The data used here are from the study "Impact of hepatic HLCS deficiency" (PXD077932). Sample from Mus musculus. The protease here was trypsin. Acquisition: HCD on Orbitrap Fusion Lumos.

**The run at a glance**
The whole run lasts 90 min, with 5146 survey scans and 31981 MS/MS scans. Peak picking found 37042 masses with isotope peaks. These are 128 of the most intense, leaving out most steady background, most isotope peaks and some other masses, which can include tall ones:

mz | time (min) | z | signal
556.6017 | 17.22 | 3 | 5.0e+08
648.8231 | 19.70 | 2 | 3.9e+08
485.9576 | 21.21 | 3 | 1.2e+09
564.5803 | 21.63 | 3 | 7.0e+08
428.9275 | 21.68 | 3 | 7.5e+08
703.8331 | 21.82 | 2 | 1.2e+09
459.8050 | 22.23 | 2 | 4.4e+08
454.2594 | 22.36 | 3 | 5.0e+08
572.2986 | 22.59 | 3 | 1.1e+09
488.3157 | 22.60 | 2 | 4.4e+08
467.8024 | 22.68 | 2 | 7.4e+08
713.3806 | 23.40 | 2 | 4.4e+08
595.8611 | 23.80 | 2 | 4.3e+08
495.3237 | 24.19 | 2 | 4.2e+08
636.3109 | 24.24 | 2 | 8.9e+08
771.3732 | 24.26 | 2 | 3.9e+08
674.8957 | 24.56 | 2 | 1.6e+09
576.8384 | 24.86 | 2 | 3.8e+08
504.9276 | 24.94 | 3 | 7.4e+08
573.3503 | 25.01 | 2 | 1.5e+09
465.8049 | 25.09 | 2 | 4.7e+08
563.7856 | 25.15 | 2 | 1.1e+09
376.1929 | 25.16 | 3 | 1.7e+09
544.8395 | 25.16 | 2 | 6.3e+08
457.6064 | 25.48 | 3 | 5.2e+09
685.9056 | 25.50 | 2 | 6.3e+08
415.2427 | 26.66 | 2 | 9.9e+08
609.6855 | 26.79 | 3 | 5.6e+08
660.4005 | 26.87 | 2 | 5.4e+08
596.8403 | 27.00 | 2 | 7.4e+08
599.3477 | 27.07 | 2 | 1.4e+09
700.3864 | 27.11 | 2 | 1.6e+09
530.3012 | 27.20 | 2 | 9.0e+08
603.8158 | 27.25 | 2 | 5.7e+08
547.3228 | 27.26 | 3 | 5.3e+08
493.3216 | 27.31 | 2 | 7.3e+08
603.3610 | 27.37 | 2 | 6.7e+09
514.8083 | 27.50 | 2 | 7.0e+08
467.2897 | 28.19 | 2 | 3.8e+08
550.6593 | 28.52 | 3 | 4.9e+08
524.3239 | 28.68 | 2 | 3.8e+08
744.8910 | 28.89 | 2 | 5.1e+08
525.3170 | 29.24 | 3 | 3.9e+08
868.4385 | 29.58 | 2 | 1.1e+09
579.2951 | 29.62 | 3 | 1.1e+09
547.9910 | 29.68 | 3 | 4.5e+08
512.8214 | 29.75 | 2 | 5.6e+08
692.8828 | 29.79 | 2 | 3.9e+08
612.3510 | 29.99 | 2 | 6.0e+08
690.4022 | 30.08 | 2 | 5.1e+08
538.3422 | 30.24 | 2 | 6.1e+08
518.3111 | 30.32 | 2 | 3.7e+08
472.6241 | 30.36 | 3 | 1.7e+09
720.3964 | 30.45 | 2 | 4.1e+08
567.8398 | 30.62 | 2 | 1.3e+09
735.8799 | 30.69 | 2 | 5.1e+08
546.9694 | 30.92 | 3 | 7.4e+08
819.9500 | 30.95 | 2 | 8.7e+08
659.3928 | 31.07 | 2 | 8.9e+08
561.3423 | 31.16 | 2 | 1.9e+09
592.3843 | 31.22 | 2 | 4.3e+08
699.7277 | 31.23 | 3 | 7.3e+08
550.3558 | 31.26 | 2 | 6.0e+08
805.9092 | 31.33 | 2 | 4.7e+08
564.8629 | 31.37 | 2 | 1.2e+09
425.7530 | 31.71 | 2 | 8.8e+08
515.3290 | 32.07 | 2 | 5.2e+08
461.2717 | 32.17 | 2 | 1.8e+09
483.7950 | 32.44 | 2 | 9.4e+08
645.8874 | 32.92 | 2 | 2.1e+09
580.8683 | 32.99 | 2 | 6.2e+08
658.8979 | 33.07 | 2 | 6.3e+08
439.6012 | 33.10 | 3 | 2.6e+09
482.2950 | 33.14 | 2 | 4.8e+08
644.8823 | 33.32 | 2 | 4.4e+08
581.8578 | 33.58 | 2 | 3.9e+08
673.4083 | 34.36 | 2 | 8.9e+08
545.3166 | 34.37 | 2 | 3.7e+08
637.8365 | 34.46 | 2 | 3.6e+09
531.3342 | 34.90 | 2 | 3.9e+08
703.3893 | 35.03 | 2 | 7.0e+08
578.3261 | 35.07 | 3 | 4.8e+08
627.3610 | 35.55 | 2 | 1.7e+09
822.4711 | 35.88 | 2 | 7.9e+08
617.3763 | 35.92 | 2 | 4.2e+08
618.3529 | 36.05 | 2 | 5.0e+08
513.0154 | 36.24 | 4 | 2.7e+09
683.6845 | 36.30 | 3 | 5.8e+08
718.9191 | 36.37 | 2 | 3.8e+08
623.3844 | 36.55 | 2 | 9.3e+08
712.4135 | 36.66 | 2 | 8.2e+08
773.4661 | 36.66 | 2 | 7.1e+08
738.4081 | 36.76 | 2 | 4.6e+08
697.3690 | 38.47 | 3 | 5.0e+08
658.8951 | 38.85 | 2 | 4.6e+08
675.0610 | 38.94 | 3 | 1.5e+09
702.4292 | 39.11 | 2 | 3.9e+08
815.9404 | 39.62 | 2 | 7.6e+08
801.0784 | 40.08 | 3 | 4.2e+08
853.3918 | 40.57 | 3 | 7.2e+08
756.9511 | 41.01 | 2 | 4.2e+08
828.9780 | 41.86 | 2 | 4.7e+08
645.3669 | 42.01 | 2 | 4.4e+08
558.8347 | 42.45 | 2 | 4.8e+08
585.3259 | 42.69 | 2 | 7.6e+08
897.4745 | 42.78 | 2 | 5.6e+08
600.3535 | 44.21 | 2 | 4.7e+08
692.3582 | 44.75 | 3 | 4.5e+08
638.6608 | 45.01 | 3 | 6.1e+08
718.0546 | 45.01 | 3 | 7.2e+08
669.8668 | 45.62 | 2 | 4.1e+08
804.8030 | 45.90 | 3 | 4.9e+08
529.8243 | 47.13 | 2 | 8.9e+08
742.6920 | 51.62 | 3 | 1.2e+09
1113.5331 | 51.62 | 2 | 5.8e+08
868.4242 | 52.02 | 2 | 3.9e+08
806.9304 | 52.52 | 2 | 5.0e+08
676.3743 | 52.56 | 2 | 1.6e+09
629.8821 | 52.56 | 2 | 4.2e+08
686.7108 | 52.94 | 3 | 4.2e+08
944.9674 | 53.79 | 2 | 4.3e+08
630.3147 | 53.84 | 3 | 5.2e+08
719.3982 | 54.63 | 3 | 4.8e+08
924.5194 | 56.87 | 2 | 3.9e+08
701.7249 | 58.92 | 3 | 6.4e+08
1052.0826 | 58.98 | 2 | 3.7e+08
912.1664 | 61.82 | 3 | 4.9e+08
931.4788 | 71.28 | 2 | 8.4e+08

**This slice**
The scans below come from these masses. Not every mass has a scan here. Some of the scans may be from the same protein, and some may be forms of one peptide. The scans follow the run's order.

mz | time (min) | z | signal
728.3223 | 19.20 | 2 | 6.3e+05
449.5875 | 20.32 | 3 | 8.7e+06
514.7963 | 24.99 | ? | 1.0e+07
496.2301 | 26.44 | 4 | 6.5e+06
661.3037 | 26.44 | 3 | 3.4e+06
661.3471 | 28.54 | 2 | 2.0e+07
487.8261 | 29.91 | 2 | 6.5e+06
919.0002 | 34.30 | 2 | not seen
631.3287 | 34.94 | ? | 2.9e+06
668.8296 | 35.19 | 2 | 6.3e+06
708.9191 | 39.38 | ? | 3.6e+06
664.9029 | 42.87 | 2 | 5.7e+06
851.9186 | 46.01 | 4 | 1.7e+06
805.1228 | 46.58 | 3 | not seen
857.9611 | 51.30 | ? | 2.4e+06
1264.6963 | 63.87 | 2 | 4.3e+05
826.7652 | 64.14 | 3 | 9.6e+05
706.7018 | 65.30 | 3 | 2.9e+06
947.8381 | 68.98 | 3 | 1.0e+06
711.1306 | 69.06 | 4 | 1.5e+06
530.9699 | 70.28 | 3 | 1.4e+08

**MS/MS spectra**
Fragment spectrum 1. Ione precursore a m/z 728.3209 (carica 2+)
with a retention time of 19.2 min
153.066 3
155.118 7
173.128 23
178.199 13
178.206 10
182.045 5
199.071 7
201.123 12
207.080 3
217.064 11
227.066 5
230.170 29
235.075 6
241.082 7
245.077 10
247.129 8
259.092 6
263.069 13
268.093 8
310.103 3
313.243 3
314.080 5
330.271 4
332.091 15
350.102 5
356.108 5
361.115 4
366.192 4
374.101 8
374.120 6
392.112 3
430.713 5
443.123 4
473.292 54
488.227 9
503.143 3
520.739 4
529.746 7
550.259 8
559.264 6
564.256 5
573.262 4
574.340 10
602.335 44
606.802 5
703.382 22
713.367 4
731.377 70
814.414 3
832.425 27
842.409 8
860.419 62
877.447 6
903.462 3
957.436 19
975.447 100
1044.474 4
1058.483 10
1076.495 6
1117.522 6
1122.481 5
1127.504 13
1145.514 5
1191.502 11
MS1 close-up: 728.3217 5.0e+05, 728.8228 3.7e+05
Peaks accounted for:
247.13: y2 +LD
473.29: b2 +K(tmt)D
602.34: b3 +E
731.38: b4 +E
860.42: b5 +E
430.71: b5 2+
975.45: b6 +D
488.23: b6 2+
1122.48: b7 +M(ox)
713.37: b4-H2O
842.41: b5-H2O
957.44: b6-H2O
1058.48: b7-CH4SO
1145.51: b8-CH4SO
1191.50: b8-H2O
330.27: a1
574.34: a3
703.38: a4
832.43: a5
173.13: internal-SL-CO
201.12: internal-SL
207.08: internal-M(ox)S-CO
217.06: internal-M(ox)S-H2O
227.07: internal-DE-H2O
235.08: internal-M(ox)S
241.08: internal-EE-H2O
245.08: internal-DE
259.09: internal-EE
263.07: internal-DM(ox)
332.09: internal-DM(ox)S-H2O
350.10: internal-DM(ox)S
356.11: internal-DEE-H2O
374.10: internal-EDM(ox)-H2O
374.12: internal-DEE
392.11: internal-EDM(ox)
230.17: whole tag
Hits:
#1 K(tmt)DEEEDM(ox)SLD | 0.85
Protein: Proteasomal ubiquitin receptor ADRM1 (Adrm1, Q9JKV1)

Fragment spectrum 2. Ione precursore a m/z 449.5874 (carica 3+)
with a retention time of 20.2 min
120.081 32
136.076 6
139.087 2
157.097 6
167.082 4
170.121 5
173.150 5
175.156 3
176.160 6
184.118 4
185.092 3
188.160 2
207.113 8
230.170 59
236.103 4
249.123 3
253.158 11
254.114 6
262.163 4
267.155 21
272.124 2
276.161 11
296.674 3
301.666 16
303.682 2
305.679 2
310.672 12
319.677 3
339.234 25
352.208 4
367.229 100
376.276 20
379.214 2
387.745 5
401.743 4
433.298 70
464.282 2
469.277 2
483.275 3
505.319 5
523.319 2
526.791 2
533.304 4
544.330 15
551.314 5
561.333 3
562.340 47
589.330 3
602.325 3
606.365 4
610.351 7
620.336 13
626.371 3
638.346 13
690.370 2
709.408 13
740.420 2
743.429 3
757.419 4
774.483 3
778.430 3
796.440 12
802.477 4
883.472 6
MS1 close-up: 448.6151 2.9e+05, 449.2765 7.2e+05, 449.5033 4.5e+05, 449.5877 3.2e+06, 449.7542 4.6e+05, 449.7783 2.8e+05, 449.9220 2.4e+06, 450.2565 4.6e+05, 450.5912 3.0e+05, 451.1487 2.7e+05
Peaks accounted for:
376.28: y1 +K(tmt)
433.30: y2 +G
562.34: y3 +E
709.41: y4 +F
796.44: y5 +S
883.47: y6 +S
367.23: b1 +(tmt)-H
184.12: b1 2+
464.28: b2 +P
551.31: b3 +S
276.16: b3 2+
638.35: b4 +S
319.68: b4 2+
544.33: y3-H2O
778.43: y5-H2O
533.30: b3-H2O
267.16: b3-H2O 2+
620.34: b4-H2O
310.67: b4-H2O 2+
339.23: a1
523.32: a3
610.35: a4
157.10: internal-PS-CO
167.08: internal-PS-H2O
185.09: internal-PS
254.11: internal-PSS-H2O
272.12: internal-PSS
120.08: Imm-F
230.17: whole tag
Hits:
#1 (tmt)-HPSSFEGK(tmt) | 0.99
Protein: Lathosterol oxidase (Sc5d, O88822)

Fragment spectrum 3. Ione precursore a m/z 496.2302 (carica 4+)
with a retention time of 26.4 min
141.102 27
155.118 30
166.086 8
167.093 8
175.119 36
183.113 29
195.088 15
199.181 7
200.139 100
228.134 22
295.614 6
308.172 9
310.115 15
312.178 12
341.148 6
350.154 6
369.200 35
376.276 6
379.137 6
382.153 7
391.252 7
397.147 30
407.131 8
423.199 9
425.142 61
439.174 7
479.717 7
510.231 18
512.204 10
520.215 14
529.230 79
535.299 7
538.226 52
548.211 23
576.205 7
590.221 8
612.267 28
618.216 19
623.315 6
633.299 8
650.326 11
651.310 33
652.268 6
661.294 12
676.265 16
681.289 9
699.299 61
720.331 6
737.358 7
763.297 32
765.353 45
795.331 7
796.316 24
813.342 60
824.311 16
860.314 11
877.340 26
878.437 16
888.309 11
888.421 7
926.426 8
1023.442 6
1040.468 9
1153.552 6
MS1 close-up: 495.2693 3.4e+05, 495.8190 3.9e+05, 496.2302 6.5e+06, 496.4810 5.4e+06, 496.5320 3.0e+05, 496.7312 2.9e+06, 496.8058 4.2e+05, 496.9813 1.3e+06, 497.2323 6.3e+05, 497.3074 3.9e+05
Peaks accounted for:
175.12: y1 +R
312.18: y2 +H
369.20: y3 +G
529.23: y4 +C(cam)
676.27: y5 +M(ox)
763.30: y6 +S
382.15: y6 2+
877.34: y7 +N
439.17: y7 2+
228.13: b2 +NI
652.27: b6
765.35: b7 +I
878.44: b8 +I
512.20: y4-NH3
612.27: y5-CH4SO
699.30: y6-CH4SO
350.15: y6-CH4SO 2+
813.34: y7-CH4SO
860.31: y7-NH3
926.43: y8-CH4SO
1040.47: y9-CH4SO
1153.55: y10-CH4SO
200.14: a2
737.36: a7
308.17: internal-GHI
310.12: internal-DGH
423.20: internal-DGHI
425.14: internal-DDGH
Hits:
#1 NIDDGHIININSM(ox)C(cam)GHR | 0.99
Protein: Dehydrogenase/reductase SDR family member 11 (Dhrs11, Q3U0B3)

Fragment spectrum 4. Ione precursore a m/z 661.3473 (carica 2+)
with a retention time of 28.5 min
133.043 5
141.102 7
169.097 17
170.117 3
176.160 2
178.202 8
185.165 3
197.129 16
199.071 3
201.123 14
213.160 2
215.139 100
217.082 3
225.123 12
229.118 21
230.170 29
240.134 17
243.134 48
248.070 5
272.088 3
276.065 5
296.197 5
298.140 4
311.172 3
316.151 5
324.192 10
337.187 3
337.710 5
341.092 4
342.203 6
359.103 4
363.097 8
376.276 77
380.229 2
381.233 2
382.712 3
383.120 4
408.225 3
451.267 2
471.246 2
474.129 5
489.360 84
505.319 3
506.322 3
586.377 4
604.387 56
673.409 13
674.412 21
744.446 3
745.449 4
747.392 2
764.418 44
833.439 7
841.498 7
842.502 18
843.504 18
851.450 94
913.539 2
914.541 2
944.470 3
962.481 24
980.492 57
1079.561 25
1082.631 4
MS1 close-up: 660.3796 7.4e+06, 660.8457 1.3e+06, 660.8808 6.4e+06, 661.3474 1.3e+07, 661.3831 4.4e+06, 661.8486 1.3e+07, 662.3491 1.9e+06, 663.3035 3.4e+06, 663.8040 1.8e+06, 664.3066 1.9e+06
Peaks accounted for:
376.28: y1 +K(tmt)
489.36: y2 +L
604.39: y3 +D
764.42: y4 +C(cam)
382.71: y4 2+
851.45: y5 +S
980.49: y6 +E
1079.56: y7 +V
243.13: b2 +EI
342.20: b3 +V
471.25: b4 +E
586.38: y3-H2O
747.39: y4-NH3
833.44: y5-H2O
962.48: y6-H2O
225.12: b2-H2O
324.19: b3-H2O
215.14: a2
185.17: internal-IV-CO
199.07: internal-ES-H2O
201.12: internal-VE-CO
213.16: internal-IV
217.08: internal-ES
229.12: internal-VE
248.07: internal-SC(cam)
276.07: internal-C(cam)D
298.14: internal-VES-H2O
316.15: internal-VES
363.10: internal-SC(cam)D
133.04: Imm-C(cam)
230.17: whole tag
Hits:
#1 EIVESC(cam)DLK(tmt) | 0.99
Protein: Protein transport protein Sec31A (Sec31a, Q3UPL0)

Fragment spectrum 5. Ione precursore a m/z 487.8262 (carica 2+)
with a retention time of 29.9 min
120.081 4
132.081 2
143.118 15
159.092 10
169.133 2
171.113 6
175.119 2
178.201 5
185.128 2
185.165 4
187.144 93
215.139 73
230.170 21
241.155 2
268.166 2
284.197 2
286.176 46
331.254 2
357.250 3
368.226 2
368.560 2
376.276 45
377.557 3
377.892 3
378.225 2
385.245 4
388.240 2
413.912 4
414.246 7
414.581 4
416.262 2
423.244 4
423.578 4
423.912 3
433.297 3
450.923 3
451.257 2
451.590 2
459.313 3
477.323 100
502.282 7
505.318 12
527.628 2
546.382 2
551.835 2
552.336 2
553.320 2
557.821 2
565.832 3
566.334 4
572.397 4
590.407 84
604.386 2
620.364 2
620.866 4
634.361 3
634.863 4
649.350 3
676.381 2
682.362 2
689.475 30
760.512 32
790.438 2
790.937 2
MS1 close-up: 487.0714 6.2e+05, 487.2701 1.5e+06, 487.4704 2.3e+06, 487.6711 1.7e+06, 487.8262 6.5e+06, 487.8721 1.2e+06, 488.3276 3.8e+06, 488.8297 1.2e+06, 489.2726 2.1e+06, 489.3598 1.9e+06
Peaks accounted for:
376.28: y1 +K(tmt)
477.32: y2 +T
590.41: y3 +I
689.48: y4 +V
760.51: y5 +A
215.14: b2 +TL
286.18: b3 +A
385.25: b4 +V
459.31: y2-H2O
572.40: y3-H2O
268.17: b3-H2O
187.14: a2
357.25: a4
143.12: internal-AV-CO
171.11: internal-AV
185.13: internal-LA
284.20: internal-LAV
230.17: whole tag
Hits:
#1 TLAVITK(tmt) | 0.95
Protein: Dynamin-1-like protein (Dnm1l, Q8K1M6)

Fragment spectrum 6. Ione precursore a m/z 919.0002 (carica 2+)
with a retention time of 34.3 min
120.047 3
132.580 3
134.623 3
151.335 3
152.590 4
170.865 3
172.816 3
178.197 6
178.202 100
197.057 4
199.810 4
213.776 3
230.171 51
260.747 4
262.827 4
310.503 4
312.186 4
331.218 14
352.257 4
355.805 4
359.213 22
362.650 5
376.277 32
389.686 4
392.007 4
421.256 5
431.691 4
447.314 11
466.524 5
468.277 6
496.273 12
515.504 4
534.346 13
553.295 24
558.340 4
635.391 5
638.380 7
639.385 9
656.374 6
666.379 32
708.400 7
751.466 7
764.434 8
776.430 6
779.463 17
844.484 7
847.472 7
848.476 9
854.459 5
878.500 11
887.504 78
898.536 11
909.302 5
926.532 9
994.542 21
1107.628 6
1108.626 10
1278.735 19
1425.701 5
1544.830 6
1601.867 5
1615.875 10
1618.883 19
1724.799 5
Peaks accounted for:
376.28: y1 +K(tmt)
447.31: y2 +A
534.35: y3 +S
635.39: y4 +T
764.43: y5 +E
359.21: b1 +(tmt)-E
496.27: b2 +H
553.30: b3 +G
666.38: b4 +L
779.46: b5 +I
926.53: b6 +F
847.47: y6-CH4SO
994.54: y7-CH4SO
1107.63: y8-CH4SO
331.22: a1
468.28: a2
638.38: a4
751.47: a5
898.54: a6
421.26: internal-HGLI
230.17: whole tag
Hits:
#1 (tmt)-EHGLIFM(ox)ETSAK(tmt) | 0.99
Protein: Ras-related protein Rab-2A (Rab2a, P53994) (or a close relative)

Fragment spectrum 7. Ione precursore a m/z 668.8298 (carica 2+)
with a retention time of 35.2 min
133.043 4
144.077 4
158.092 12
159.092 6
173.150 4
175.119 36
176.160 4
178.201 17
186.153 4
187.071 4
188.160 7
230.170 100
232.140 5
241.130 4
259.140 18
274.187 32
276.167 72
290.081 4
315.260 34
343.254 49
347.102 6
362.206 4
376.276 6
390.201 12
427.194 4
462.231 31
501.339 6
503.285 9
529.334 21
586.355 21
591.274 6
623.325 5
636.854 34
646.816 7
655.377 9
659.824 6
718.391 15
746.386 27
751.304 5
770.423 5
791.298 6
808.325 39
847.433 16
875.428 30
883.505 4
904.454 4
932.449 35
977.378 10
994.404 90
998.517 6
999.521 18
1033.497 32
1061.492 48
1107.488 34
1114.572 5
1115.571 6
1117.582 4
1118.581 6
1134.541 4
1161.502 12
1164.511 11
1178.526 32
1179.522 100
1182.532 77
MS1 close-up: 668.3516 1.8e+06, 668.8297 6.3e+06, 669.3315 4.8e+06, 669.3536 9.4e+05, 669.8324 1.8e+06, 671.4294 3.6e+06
Peaks accounted for:
175.12: y1 +R
276.17: y2 +T
462.23: y4 +GE
591.27: y5 +E
751.30: y6 +C(cam)
808.33: y7 +G
994.40: y8 +W
343.25: b1 +(tmt)-L
529.33: b2 +W
586.36: b3 +G
746.39: b4 +C(cam)
875.43: b5 +E
932.45: b6 +G
1061.49: b7 +E
158.09: y1-NH3
259.14: y2-NH3
791.30: y7-NH3
977.38: y8-NH3
315.26: a1
501.34: a2
718.39: a4
847.43: a5
904.45: a6
1033.50: a7
659.82: prec-H2O 2+
187.07: internal-EG
290.08: internal-C(cam)E
347.10: internal-GC(cam)E
133.04: Imm-C(cam)
159.09: Imm-W
230.17: whole tag
Hits:
#1 (tmt)-LWGC(cam)EGETR | 0.99
Protein: Alanine--glyoxylate aminotransferase (Agxt, O35423)

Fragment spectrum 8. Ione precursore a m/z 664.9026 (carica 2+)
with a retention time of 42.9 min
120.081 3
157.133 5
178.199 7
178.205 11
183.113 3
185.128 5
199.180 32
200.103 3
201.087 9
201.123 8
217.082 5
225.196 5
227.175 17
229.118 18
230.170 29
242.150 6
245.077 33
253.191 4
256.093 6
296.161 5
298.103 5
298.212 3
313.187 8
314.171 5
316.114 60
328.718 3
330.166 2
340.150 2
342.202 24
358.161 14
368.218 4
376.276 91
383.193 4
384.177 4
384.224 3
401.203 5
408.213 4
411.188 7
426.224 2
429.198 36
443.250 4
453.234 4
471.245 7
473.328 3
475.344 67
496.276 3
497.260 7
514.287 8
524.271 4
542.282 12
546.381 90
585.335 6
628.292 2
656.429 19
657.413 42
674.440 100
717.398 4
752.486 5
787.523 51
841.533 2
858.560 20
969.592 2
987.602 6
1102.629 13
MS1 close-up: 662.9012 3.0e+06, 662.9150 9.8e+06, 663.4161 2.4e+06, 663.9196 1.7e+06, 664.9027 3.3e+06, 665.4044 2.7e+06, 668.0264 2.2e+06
Peaks accounted for:
376.28: y1 +K(tmt)
475.34: y2 +V
546.38: y3 +A
674.44: y4 +Q
787.52: y5 +I
858.56: y6 +A
987.60: y7 +E
1102.63: y8 +D
227.18: b2 +LL
342.20: b3 +D
471.25: b4 +E
542.28: b5 +A
656.43: y4-H2O
657.41: y4-NH3
841.53: y6-NH3
969.59: y7-H2O
453.23: b4-H2O
524.27: b5-H2O
199.18: a2
443.25: a4
514.29: a5
157.13: internal-AI-CO
185.13: internal-AI
200.10: internal-QA
201.09: internal-EA
201.12: internal-LD-CO
217.08: internal-DE-CO
229.12: internal-LD
242.15: internal-IQ
245.08: internal-DE
296.16: internal-EAI-H2O
298.10: internal-DEA-H2O
313.19: internal-AIQ
314.17: internal-EAI
316.11: internal-DEA
340.15: internal-LDE-H2O
358.16: internal-LDE
384.22: internal-AIQA
429.20: internal-LDEA
230.17: whole tag
Hits:
#1 LLDEAIQAVK(tmt) | 0.99
Protein: Vacuolar protein sorting-associated protein 35 (Vps35, Q9EQH3)

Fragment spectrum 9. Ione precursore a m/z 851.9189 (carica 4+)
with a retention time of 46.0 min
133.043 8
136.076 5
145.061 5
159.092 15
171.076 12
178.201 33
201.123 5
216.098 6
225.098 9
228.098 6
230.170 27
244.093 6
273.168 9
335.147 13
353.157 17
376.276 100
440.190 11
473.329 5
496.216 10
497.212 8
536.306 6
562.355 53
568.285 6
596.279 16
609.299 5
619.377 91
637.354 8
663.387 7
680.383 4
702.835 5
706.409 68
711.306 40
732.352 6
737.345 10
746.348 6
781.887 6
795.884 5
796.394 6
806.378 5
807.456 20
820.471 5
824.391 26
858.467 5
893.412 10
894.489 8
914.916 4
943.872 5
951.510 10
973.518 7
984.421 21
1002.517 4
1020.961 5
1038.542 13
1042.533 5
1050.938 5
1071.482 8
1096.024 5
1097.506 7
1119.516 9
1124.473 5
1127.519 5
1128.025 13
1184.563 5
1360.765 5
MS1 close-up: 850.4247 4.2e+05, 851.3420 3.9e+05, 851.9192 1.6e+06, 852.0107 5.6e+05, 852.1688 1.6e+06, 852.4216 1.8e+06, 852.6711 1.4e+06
Peaks accounted for:
376.28: y1 +K(tmt)
562.36: y2 +W
619.38: y3 +G
706.41: y4 +S
807.46: y5 +T
894.49: y6 +S
951.51: y7 +G
1038.54: y8 +S
216.10: b2 +SQ
353.16: b3 +H
440.19: b4 +S
497.21: b5 +G
596.28: b6 +V
711.31: b7 +D
824.39: b8 +I
984.42: b9 +C(cam)
1097.51: b10 +I
1127.52: b21 2+
273.17: y2-NH3 2+
858.47: y14-H2O 2+
335.15: b3-H2O
806.38: b8-H2O
568.29: a6
796.39: a8
145.06: internal-SG
201.12: internal-LS
225.10: internal-HS
133.04: Imm-C(cam)
159.09: Imm-W
230.17: whole tag
1128.03: b21 2+ 13C
Hits:
#1 SQHSGVDIC(cam)INNAGM(ox)ARPDTLLSGSTSGWK(tmt) | 0.95
Protein: Dehydrogenase/reductase SDR family member 11 (Dhrs11, Q3U0B3)

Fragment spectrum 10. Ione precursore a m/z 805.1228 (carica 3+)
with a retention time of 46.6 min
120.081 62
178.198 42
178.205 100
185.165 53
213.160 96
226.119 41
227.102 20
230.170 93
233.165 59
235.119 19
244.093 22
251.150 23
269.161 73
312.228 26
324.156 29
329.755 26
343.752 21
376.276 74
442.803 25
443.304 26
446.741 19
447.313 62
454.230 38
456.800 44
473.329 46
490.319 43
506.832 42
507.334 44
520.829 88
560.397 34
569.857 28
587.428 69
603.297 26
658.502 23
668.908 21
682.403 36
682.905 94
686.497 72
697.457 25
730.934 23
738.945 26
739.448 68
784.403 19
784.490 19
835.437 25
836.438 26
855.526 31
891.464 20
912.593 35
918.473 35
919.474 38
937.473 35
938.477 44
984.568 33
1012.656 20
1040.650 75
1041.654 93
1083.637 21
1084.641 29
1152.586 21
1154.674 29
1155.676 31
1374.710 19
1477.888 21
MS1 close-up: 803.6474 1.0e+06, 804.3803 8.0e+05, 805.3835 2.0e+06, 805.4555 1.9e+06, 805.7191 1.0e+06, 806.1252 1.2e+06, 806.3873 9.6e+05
Peaks accounted for:
269.16: y2 +HL
937.47: y8
587.43: b1 +(tmt)-K(tmt)
686.50: b2 +V
343.75: b2 2+
912.59: b4 +PE
456.80: b4 2+
1040.65: b5 +Q
520.83: b5 2+
682.40: b8 2+ +PPE
738.95: b9 2+ +L
251.15: y2-H2O
658.50: a2
1012.66: a5
324.16: internal-PPE
454.23: internal-VPEQ
230.17: whole tag
1041.65: b5 13C
Hits:
#1 (tmt)-K(tmt)VPEQPPELPQLDSQHL | 0.90
Protein: Nucleobindin-1 (Nucb1, Q02819)

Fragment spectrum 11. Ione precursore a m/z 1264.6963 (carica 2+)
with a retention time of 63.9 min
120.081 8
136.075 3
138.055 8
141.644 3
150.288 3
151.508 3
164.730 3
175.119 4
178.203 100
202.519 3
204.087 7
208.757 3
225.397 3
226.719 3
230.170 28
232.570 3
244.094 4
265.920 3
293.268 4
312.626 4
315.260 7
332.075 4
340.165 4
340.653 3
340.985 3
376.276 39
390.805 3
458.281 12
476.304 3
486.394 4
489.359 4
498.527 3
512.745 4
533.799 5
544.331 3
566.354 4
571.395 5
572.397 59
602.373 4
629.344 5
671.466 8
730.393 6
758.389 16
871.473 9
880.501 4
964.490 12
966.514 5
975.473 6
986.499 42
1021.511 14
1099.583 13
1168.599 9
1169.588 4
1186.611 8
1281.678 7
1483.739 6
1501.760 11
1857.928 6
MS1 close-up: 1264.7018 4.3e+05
Peaks accounted for:
376.28: y1 +K(tmt)
572.40: y3 +PV
671.47: y4 +V
458.28: b2 +(tmt)-LD
629.34: b4 +GN
758.39: b5 +E
871.47: b6 +L
986.50: b7 +D
1099.58: b8 +L
1186.61: b9 +S
1501.76: b12 +LSD
1857.93: b15 +LNE
1168.60: b9-H2O
1169.59: b9-NH3
1281.68: b10-H2O
1483.74: b12-H2O
315.26: a1
730.39: a5
244.09: internal-NE
230.17: whole tag
Hits:
#1 (tmt)-LDGNELDLSLSDLNEVPVK(tmt) | 0.99
Protein: Leucine-rich repeat-containing protein 59 (Lrrc59, Q922Q8)

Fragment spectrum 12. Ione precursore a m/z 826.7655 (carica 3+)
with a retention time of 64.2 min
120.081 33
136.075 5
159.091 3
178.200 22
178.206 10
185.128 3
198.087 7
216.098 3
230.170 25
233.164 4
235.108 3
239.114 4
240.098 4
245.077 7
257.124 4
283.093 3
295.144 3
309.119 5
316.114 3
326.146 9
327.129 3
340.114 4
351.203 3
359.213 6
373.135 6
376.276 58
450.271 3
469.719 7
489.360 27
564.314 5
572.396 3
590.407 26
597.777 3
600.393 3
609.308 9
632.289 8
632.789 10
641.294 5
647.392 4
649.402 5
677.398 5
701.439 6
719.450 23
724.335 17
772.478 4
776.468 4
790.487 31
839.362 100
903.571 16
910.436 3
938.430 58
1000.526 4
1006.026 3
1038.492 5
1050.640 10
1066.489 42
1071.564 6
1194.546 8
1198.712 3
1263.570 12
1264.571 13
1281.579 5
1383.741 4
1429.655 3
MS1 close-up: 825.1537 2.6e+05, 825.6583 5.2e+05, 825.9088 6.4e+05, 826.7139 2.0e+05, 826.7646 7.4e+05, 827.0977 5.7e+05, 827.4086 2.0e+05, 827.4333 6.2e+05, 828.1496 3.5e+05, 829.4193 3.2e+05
Peaks accounted for:
376.28: y1 +K(tmt)
489.36: y2 +L
590.41: y3 +T
719.45: y4 +E
790.49: y5 +A
903.57: y6 +L
1050.64: y7 +F
359.21: b1 +(tmt)-E
609.31: b3 +SY
724.34: b4 +D
839.36: b5 +D
938.43: b6 +V
1066.49: b7 +Q
1194.55: b8 +Q
1281.58: b9 +S
572.40: y3-H2O
701.44: y4-H2O
772.48: y5-H2O
1263.57: b9-H2O
910.44: a6
1038.49: a7
185.13: internal-LA
198.09: internal-QS-H2O
216.10: internal-QS
235.11: internal-SF
257.12: internal-QQ
295.14: internal-FF
120.08: Imm-F
136.08: Imm-Y
230.17: whole tag
1264.57: b9-H2O 13C
Hits:
#1 (tmt)-ESYDDVQQSFFLAETLK(tmt) | 0.99
Protein: Mannosyl-oligosaccharide 1,2-alpha-mannosidase IA (Man1a1, P45700)

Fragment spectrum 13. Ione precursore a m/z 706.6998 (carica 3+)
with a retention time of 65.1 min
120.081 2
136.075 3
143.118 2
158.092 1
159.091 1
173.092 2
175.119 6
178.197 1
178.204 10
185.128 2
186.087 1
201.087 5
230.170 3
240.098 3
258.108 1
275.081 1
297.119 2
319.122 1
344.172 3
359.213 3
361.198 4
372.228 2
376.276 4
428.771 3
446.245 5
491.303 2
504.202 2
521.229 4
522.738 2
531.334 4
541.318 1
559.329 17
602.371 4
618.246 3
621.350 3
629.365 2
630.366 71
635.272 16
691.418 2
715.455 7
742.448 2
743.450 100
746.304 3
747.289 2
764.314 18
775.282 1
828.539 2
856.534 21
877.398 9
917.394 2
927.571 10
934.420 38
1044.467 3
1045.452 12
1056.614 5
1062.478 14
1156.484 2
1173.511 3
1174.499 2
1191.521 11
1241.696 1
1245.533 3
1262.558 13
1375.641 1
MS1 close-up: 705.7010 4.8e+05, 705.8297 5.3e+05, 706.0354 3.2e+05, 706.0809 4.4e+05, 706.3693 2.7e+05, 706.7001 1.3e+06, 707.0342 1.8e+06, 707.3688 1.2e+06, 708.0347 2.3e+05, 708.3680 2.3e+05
Peaks accounted for:
175.12: y1 +R
361.20: y2 +W
521.23: y3 +C(cam)
635.27: y4 +N
764.31: y5 +E
877.40: y6 +L
934.42: y7 +G
1062.48: y8 +Q
1191.52: y9 +E
1262.56: y10 +A
1375.64: y11 +I
359.21: b1 +(tmt)-E
446.25: b2 +S
559.33: b3 +L
630.37: b4 +A
743.45: b5 +L
856.53: b6 +I
927.57: b7 +A
1056.61: b8 +E
1241.70: b10 +QG
158.09: y1-NH3
344.17: y2-NH3
504.20: y3-NH3
618.25: y4-NH3
746.30: y5-H2O
747.29: y5-NH3
917.39: y7-NH3
1044.47: y8-H2O
1045.45: y8-NH3
522.74: y8-H2O 2+
1173.51: y9-H2O
1174.50: y9-NH3
1245.53: y10-NH3
541.32: b3-H2O
531.33: a3
602.37: a4
715.46: a5
828.54: a6
173.09: internal-AE-CO
185.13: internal-LA
186.09: internal-QG
201.09: internal-AE
240.10: internal-EQ-H2O
258.11: internal-EQ
275.08: internal-NC(cam)
159.09: Imm-W
230.17: whole tag
Hits:
#1 (tmt)-ESLALIAEQGLENC(cam)WR | 0.99
Protein: Alanine--glyoxylate aminotransferase (Agxt, O35423)

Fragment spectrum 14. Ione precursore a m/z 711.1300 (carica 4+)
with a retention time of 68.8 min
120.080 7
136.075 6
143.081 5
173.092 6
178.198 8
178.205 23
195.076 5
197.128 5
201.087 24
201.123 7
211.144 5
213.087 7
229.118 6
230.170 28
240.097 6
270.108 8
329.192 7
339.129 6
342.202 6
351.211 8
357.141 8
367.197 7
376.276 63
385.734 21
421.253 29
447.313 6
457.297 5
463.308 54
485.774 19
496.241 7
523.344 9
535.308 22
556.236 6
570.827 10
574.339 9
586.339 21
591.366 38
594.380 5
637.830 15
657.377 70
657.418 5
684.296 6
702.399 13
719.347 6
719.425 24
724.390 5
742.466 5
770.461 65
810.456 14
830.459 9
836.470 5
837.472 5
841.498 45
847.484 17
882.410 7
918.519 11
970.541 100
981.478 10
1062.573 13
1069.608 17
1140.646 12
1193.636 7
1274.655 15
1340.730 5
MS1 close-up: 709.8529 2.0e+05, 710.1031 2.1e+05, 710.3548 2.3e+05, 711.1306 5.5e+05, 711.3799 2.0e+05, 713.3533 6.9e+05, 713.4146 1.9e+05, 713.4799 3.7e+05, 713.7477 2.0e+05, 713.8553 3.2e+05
Peaks accounted for:
376.28: y1 +K(tmt)
463.31: y2 +S
591.37: y3 +Q
719.43: y4 +Q
847.48: y5 +Q
918.52: y6 +A
1062.57: y8 +GS
1274.66: y10 +PD
637.83: y10 2+
457.30: b2 +(tmt)-VQ
586.34: b3 +E
657.38: b4 +A
770.46: b5 +I
841.50: b6 +A
970.54: b7 +E
1069.61: b8 +V
1140.65: b9 +A
1340.73: b11 +AE
574.34: y3-NH3
702.40: y4-NH3
351.21: y4-H2O 2+
830.46: y5-NH3
742.47: a5
143.08: internal-AA
173.09: internal-EA-CO
201.09: internal-EA
201.12: internal-EV-CO
213.09: internal-PD
229.12: internal-EV
270.11: internal-PDG
357.14: internal-PDGS
556.24: internal-PDGSAQ
230.17: whole tag
Hits:
#1 (tmt)-VQEAIAEVAAELNPDGSAQQQSK(tmt) | 0.99
Protein: Glycerol-3-phosphate acyltransferase 1, mitochondrial (Gpam, Q61586)

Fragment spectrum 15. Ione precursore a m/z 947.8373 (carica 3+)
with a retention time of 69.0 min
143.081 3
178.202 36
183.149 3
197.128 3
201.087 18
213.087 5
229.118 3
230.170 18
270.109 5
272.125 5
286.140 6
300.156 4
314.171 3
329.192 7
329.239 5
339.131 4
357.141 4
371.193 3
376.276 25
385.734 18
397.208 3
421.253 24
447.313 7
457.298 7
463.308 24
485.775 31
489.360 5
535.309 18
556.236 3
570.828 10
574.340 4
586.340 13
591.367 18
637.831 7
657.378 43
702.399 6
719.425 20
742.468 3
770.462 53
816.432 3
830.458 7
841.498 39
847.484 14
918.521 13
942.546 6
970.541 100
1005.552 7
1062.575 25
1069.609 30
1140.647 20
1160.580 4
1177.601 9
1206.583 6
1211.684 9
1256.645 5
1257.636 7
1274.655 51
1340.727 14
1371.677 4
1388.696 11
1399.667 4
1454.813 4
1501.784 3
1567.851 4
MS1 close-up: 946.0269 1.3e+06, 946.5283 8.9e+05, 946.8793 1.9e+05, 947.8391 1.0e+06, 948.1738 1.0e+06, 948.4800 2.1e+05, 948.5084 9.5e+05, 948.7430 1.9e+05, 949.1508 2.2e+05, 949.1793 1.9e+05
The same neutral mass as scan 14, in a different charge state and at about the same time. Recurring here: scan 14's y2, y3, y4, y5, y6, y8, y10 and y10 2+.
Peaks accounted for:
376.28: y1 +K(tmt)
463.31: y2 +S
591.37: y3 +Q
719.43: y4 +Q
847.48: y5 +Q
918.52: y6 +A
1005.55: y7 +S
1062.58: y8 +G
1177.60: y9 +D
1274.66: y10 +P
637.83: y10 2+
1388.70: y11 +N
1501.78: y12 +L
329.24: b1 +(tmt)-V
457.30: b2 +Q
586.34: b3 +E
657.38: b4 +A
770.46: b5 +I
841.50: b6 +A
970.54: b7 +E
1069.61: b8 +V
1140.65: b9 +A
1211.68: b10 +A
1340.73: b11 +E
1567.85: b13 +LN
574.34: y3-NH3
702.40: y4-NH3
830.46: y5-NH3
1160.58: y9-NH3
1256.65: y10-H2O
1257.64: y10-NH3
1371.68: y11-NH3
742.47: a5
942.55: a7
143.08: internal-AA
201.09: internal-EA
213.09: internal-PD
229.12: internal-EV
270.11: internal-PDG
272.13: internal-AAE
300.16: internal-AEV
314.17: internal-EAI
357.14: internal-PDGS
371.19: internal-AEVA
556.24: internal-PDGSAQ
230.17: whole tag
Hits:
#1 (tmt)-VQEAIAEVAAELNPDGSAQQQSK(tmt) | 0.99
Protein: Glycerol-3-phosphate acyltransferase 1, mitochondrial (Gpam, Q61586)

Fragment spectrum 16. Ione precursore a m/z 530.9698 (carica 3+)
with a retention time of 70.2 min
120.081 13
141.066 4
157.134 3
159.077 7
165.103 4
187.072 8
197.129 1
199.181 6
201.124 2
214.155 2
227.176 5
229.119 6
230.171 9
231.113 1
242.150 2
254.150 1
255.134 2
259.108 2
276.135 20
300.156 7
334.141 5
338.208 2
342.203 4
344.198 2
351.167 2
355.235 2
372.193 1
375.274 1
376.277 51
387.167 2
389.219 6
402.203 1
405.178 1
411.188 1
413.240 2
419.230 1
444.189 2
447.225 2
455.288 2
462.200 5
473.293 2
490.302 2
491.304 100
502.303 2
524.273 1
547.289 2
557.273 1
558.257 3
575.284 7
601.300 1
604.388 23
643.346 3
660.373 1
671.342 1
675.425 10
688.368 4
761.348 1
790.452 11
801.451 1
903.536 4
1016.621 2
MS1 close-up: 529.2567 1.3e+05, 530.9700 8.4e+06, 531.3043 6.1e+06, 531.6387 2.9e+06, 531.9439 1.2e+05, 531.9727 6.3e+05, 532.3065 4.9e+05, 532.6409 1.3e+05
Peaks accounted for: none made
Hits: no reliable match

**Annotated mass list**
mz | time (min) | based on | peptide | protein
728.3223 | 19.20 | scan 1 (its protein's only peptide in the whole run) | K(tmt)DEEEDM(ox)SLD | Adrm1 (rests on one peptide)
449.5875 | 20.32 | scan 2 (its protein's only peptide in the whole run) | (tmt)-HPSSFEGK(tmt) | Sc5d (rests on one peptide)
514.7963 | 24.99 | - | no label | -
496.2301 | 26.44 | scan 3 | NIDDGHIININSM(ox)C(cam)GHR | Dhrs11
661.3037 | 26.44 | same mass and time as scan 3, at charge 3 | NIDDGHIININSM(ox)C(cam)GHR | Dhrs11
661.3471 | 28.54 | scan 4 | EIVESC(cam)DLK(tmt) | Sec31a
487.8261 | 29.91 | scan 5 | TLAVITK(tmt) | Dnm1l
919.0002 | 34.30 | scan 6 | (tmt)-EHGLIFM(ox)ETSAK(tmt) | Rab2a (or a close relative)
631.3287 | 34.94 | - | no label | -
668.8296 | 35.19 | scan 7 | (tmt)-LWGC(cam)EGETR | Agxt
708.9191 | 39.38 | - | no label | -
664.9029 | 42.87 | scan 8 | LLDEAIQAVK(tmt) | Vps35
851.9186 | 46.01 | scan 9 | SQHSGVDIC(cam)INNAGM(ox)ARPDTLLSGSTSGWK(tmt) | Dhrs11
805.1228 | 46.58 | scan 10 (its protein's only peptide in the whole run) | (tmt)-K(tmt)VPEQPPELPQLDSQHL | Nucb1 (rests on one peptide)
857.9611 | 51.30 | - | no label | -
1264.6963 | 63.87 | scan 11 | (tmt)-LDGNELDLSLSDLNEVPVK(tmt) | Lrrc59
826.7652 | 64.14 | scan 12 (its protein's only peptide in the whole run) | (tmt)-ESYDDVQQSFFLAETLK(tmt) | Man1a1 (rests on one peptide)
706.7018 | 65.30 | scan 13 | (tmt)-ESLALIAEQGLENC(cam)WR | Agxt
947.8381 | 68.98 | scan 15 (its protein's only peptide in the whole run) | (tmt)-VQEAIAEVAAELNPDGSAQQQSK(tmt) | Gpam (rests on one peptide)
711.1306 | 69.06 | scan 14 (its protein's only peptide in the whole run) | (tmt)-VQEAIAEVAAELNPDGSAQQQSK(tmt) | Gpam (rests on one peptide)
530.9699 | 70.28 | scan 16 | no label | -

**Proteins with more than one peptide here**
- Scans 3 and 9: 2 peptides of Dehydrogenase/reductase SDR family member 11 (Dhrs11, Q3U0B3). These scans cover residues 86-115 and 140-156 of its 260 residues.
- Scans 7 and 13: 2 peptides of Alanine--glyoxylate aminotransferase (Agxt, O35423). These scans cover residues 272-280 and 296-311 of its 414 residues.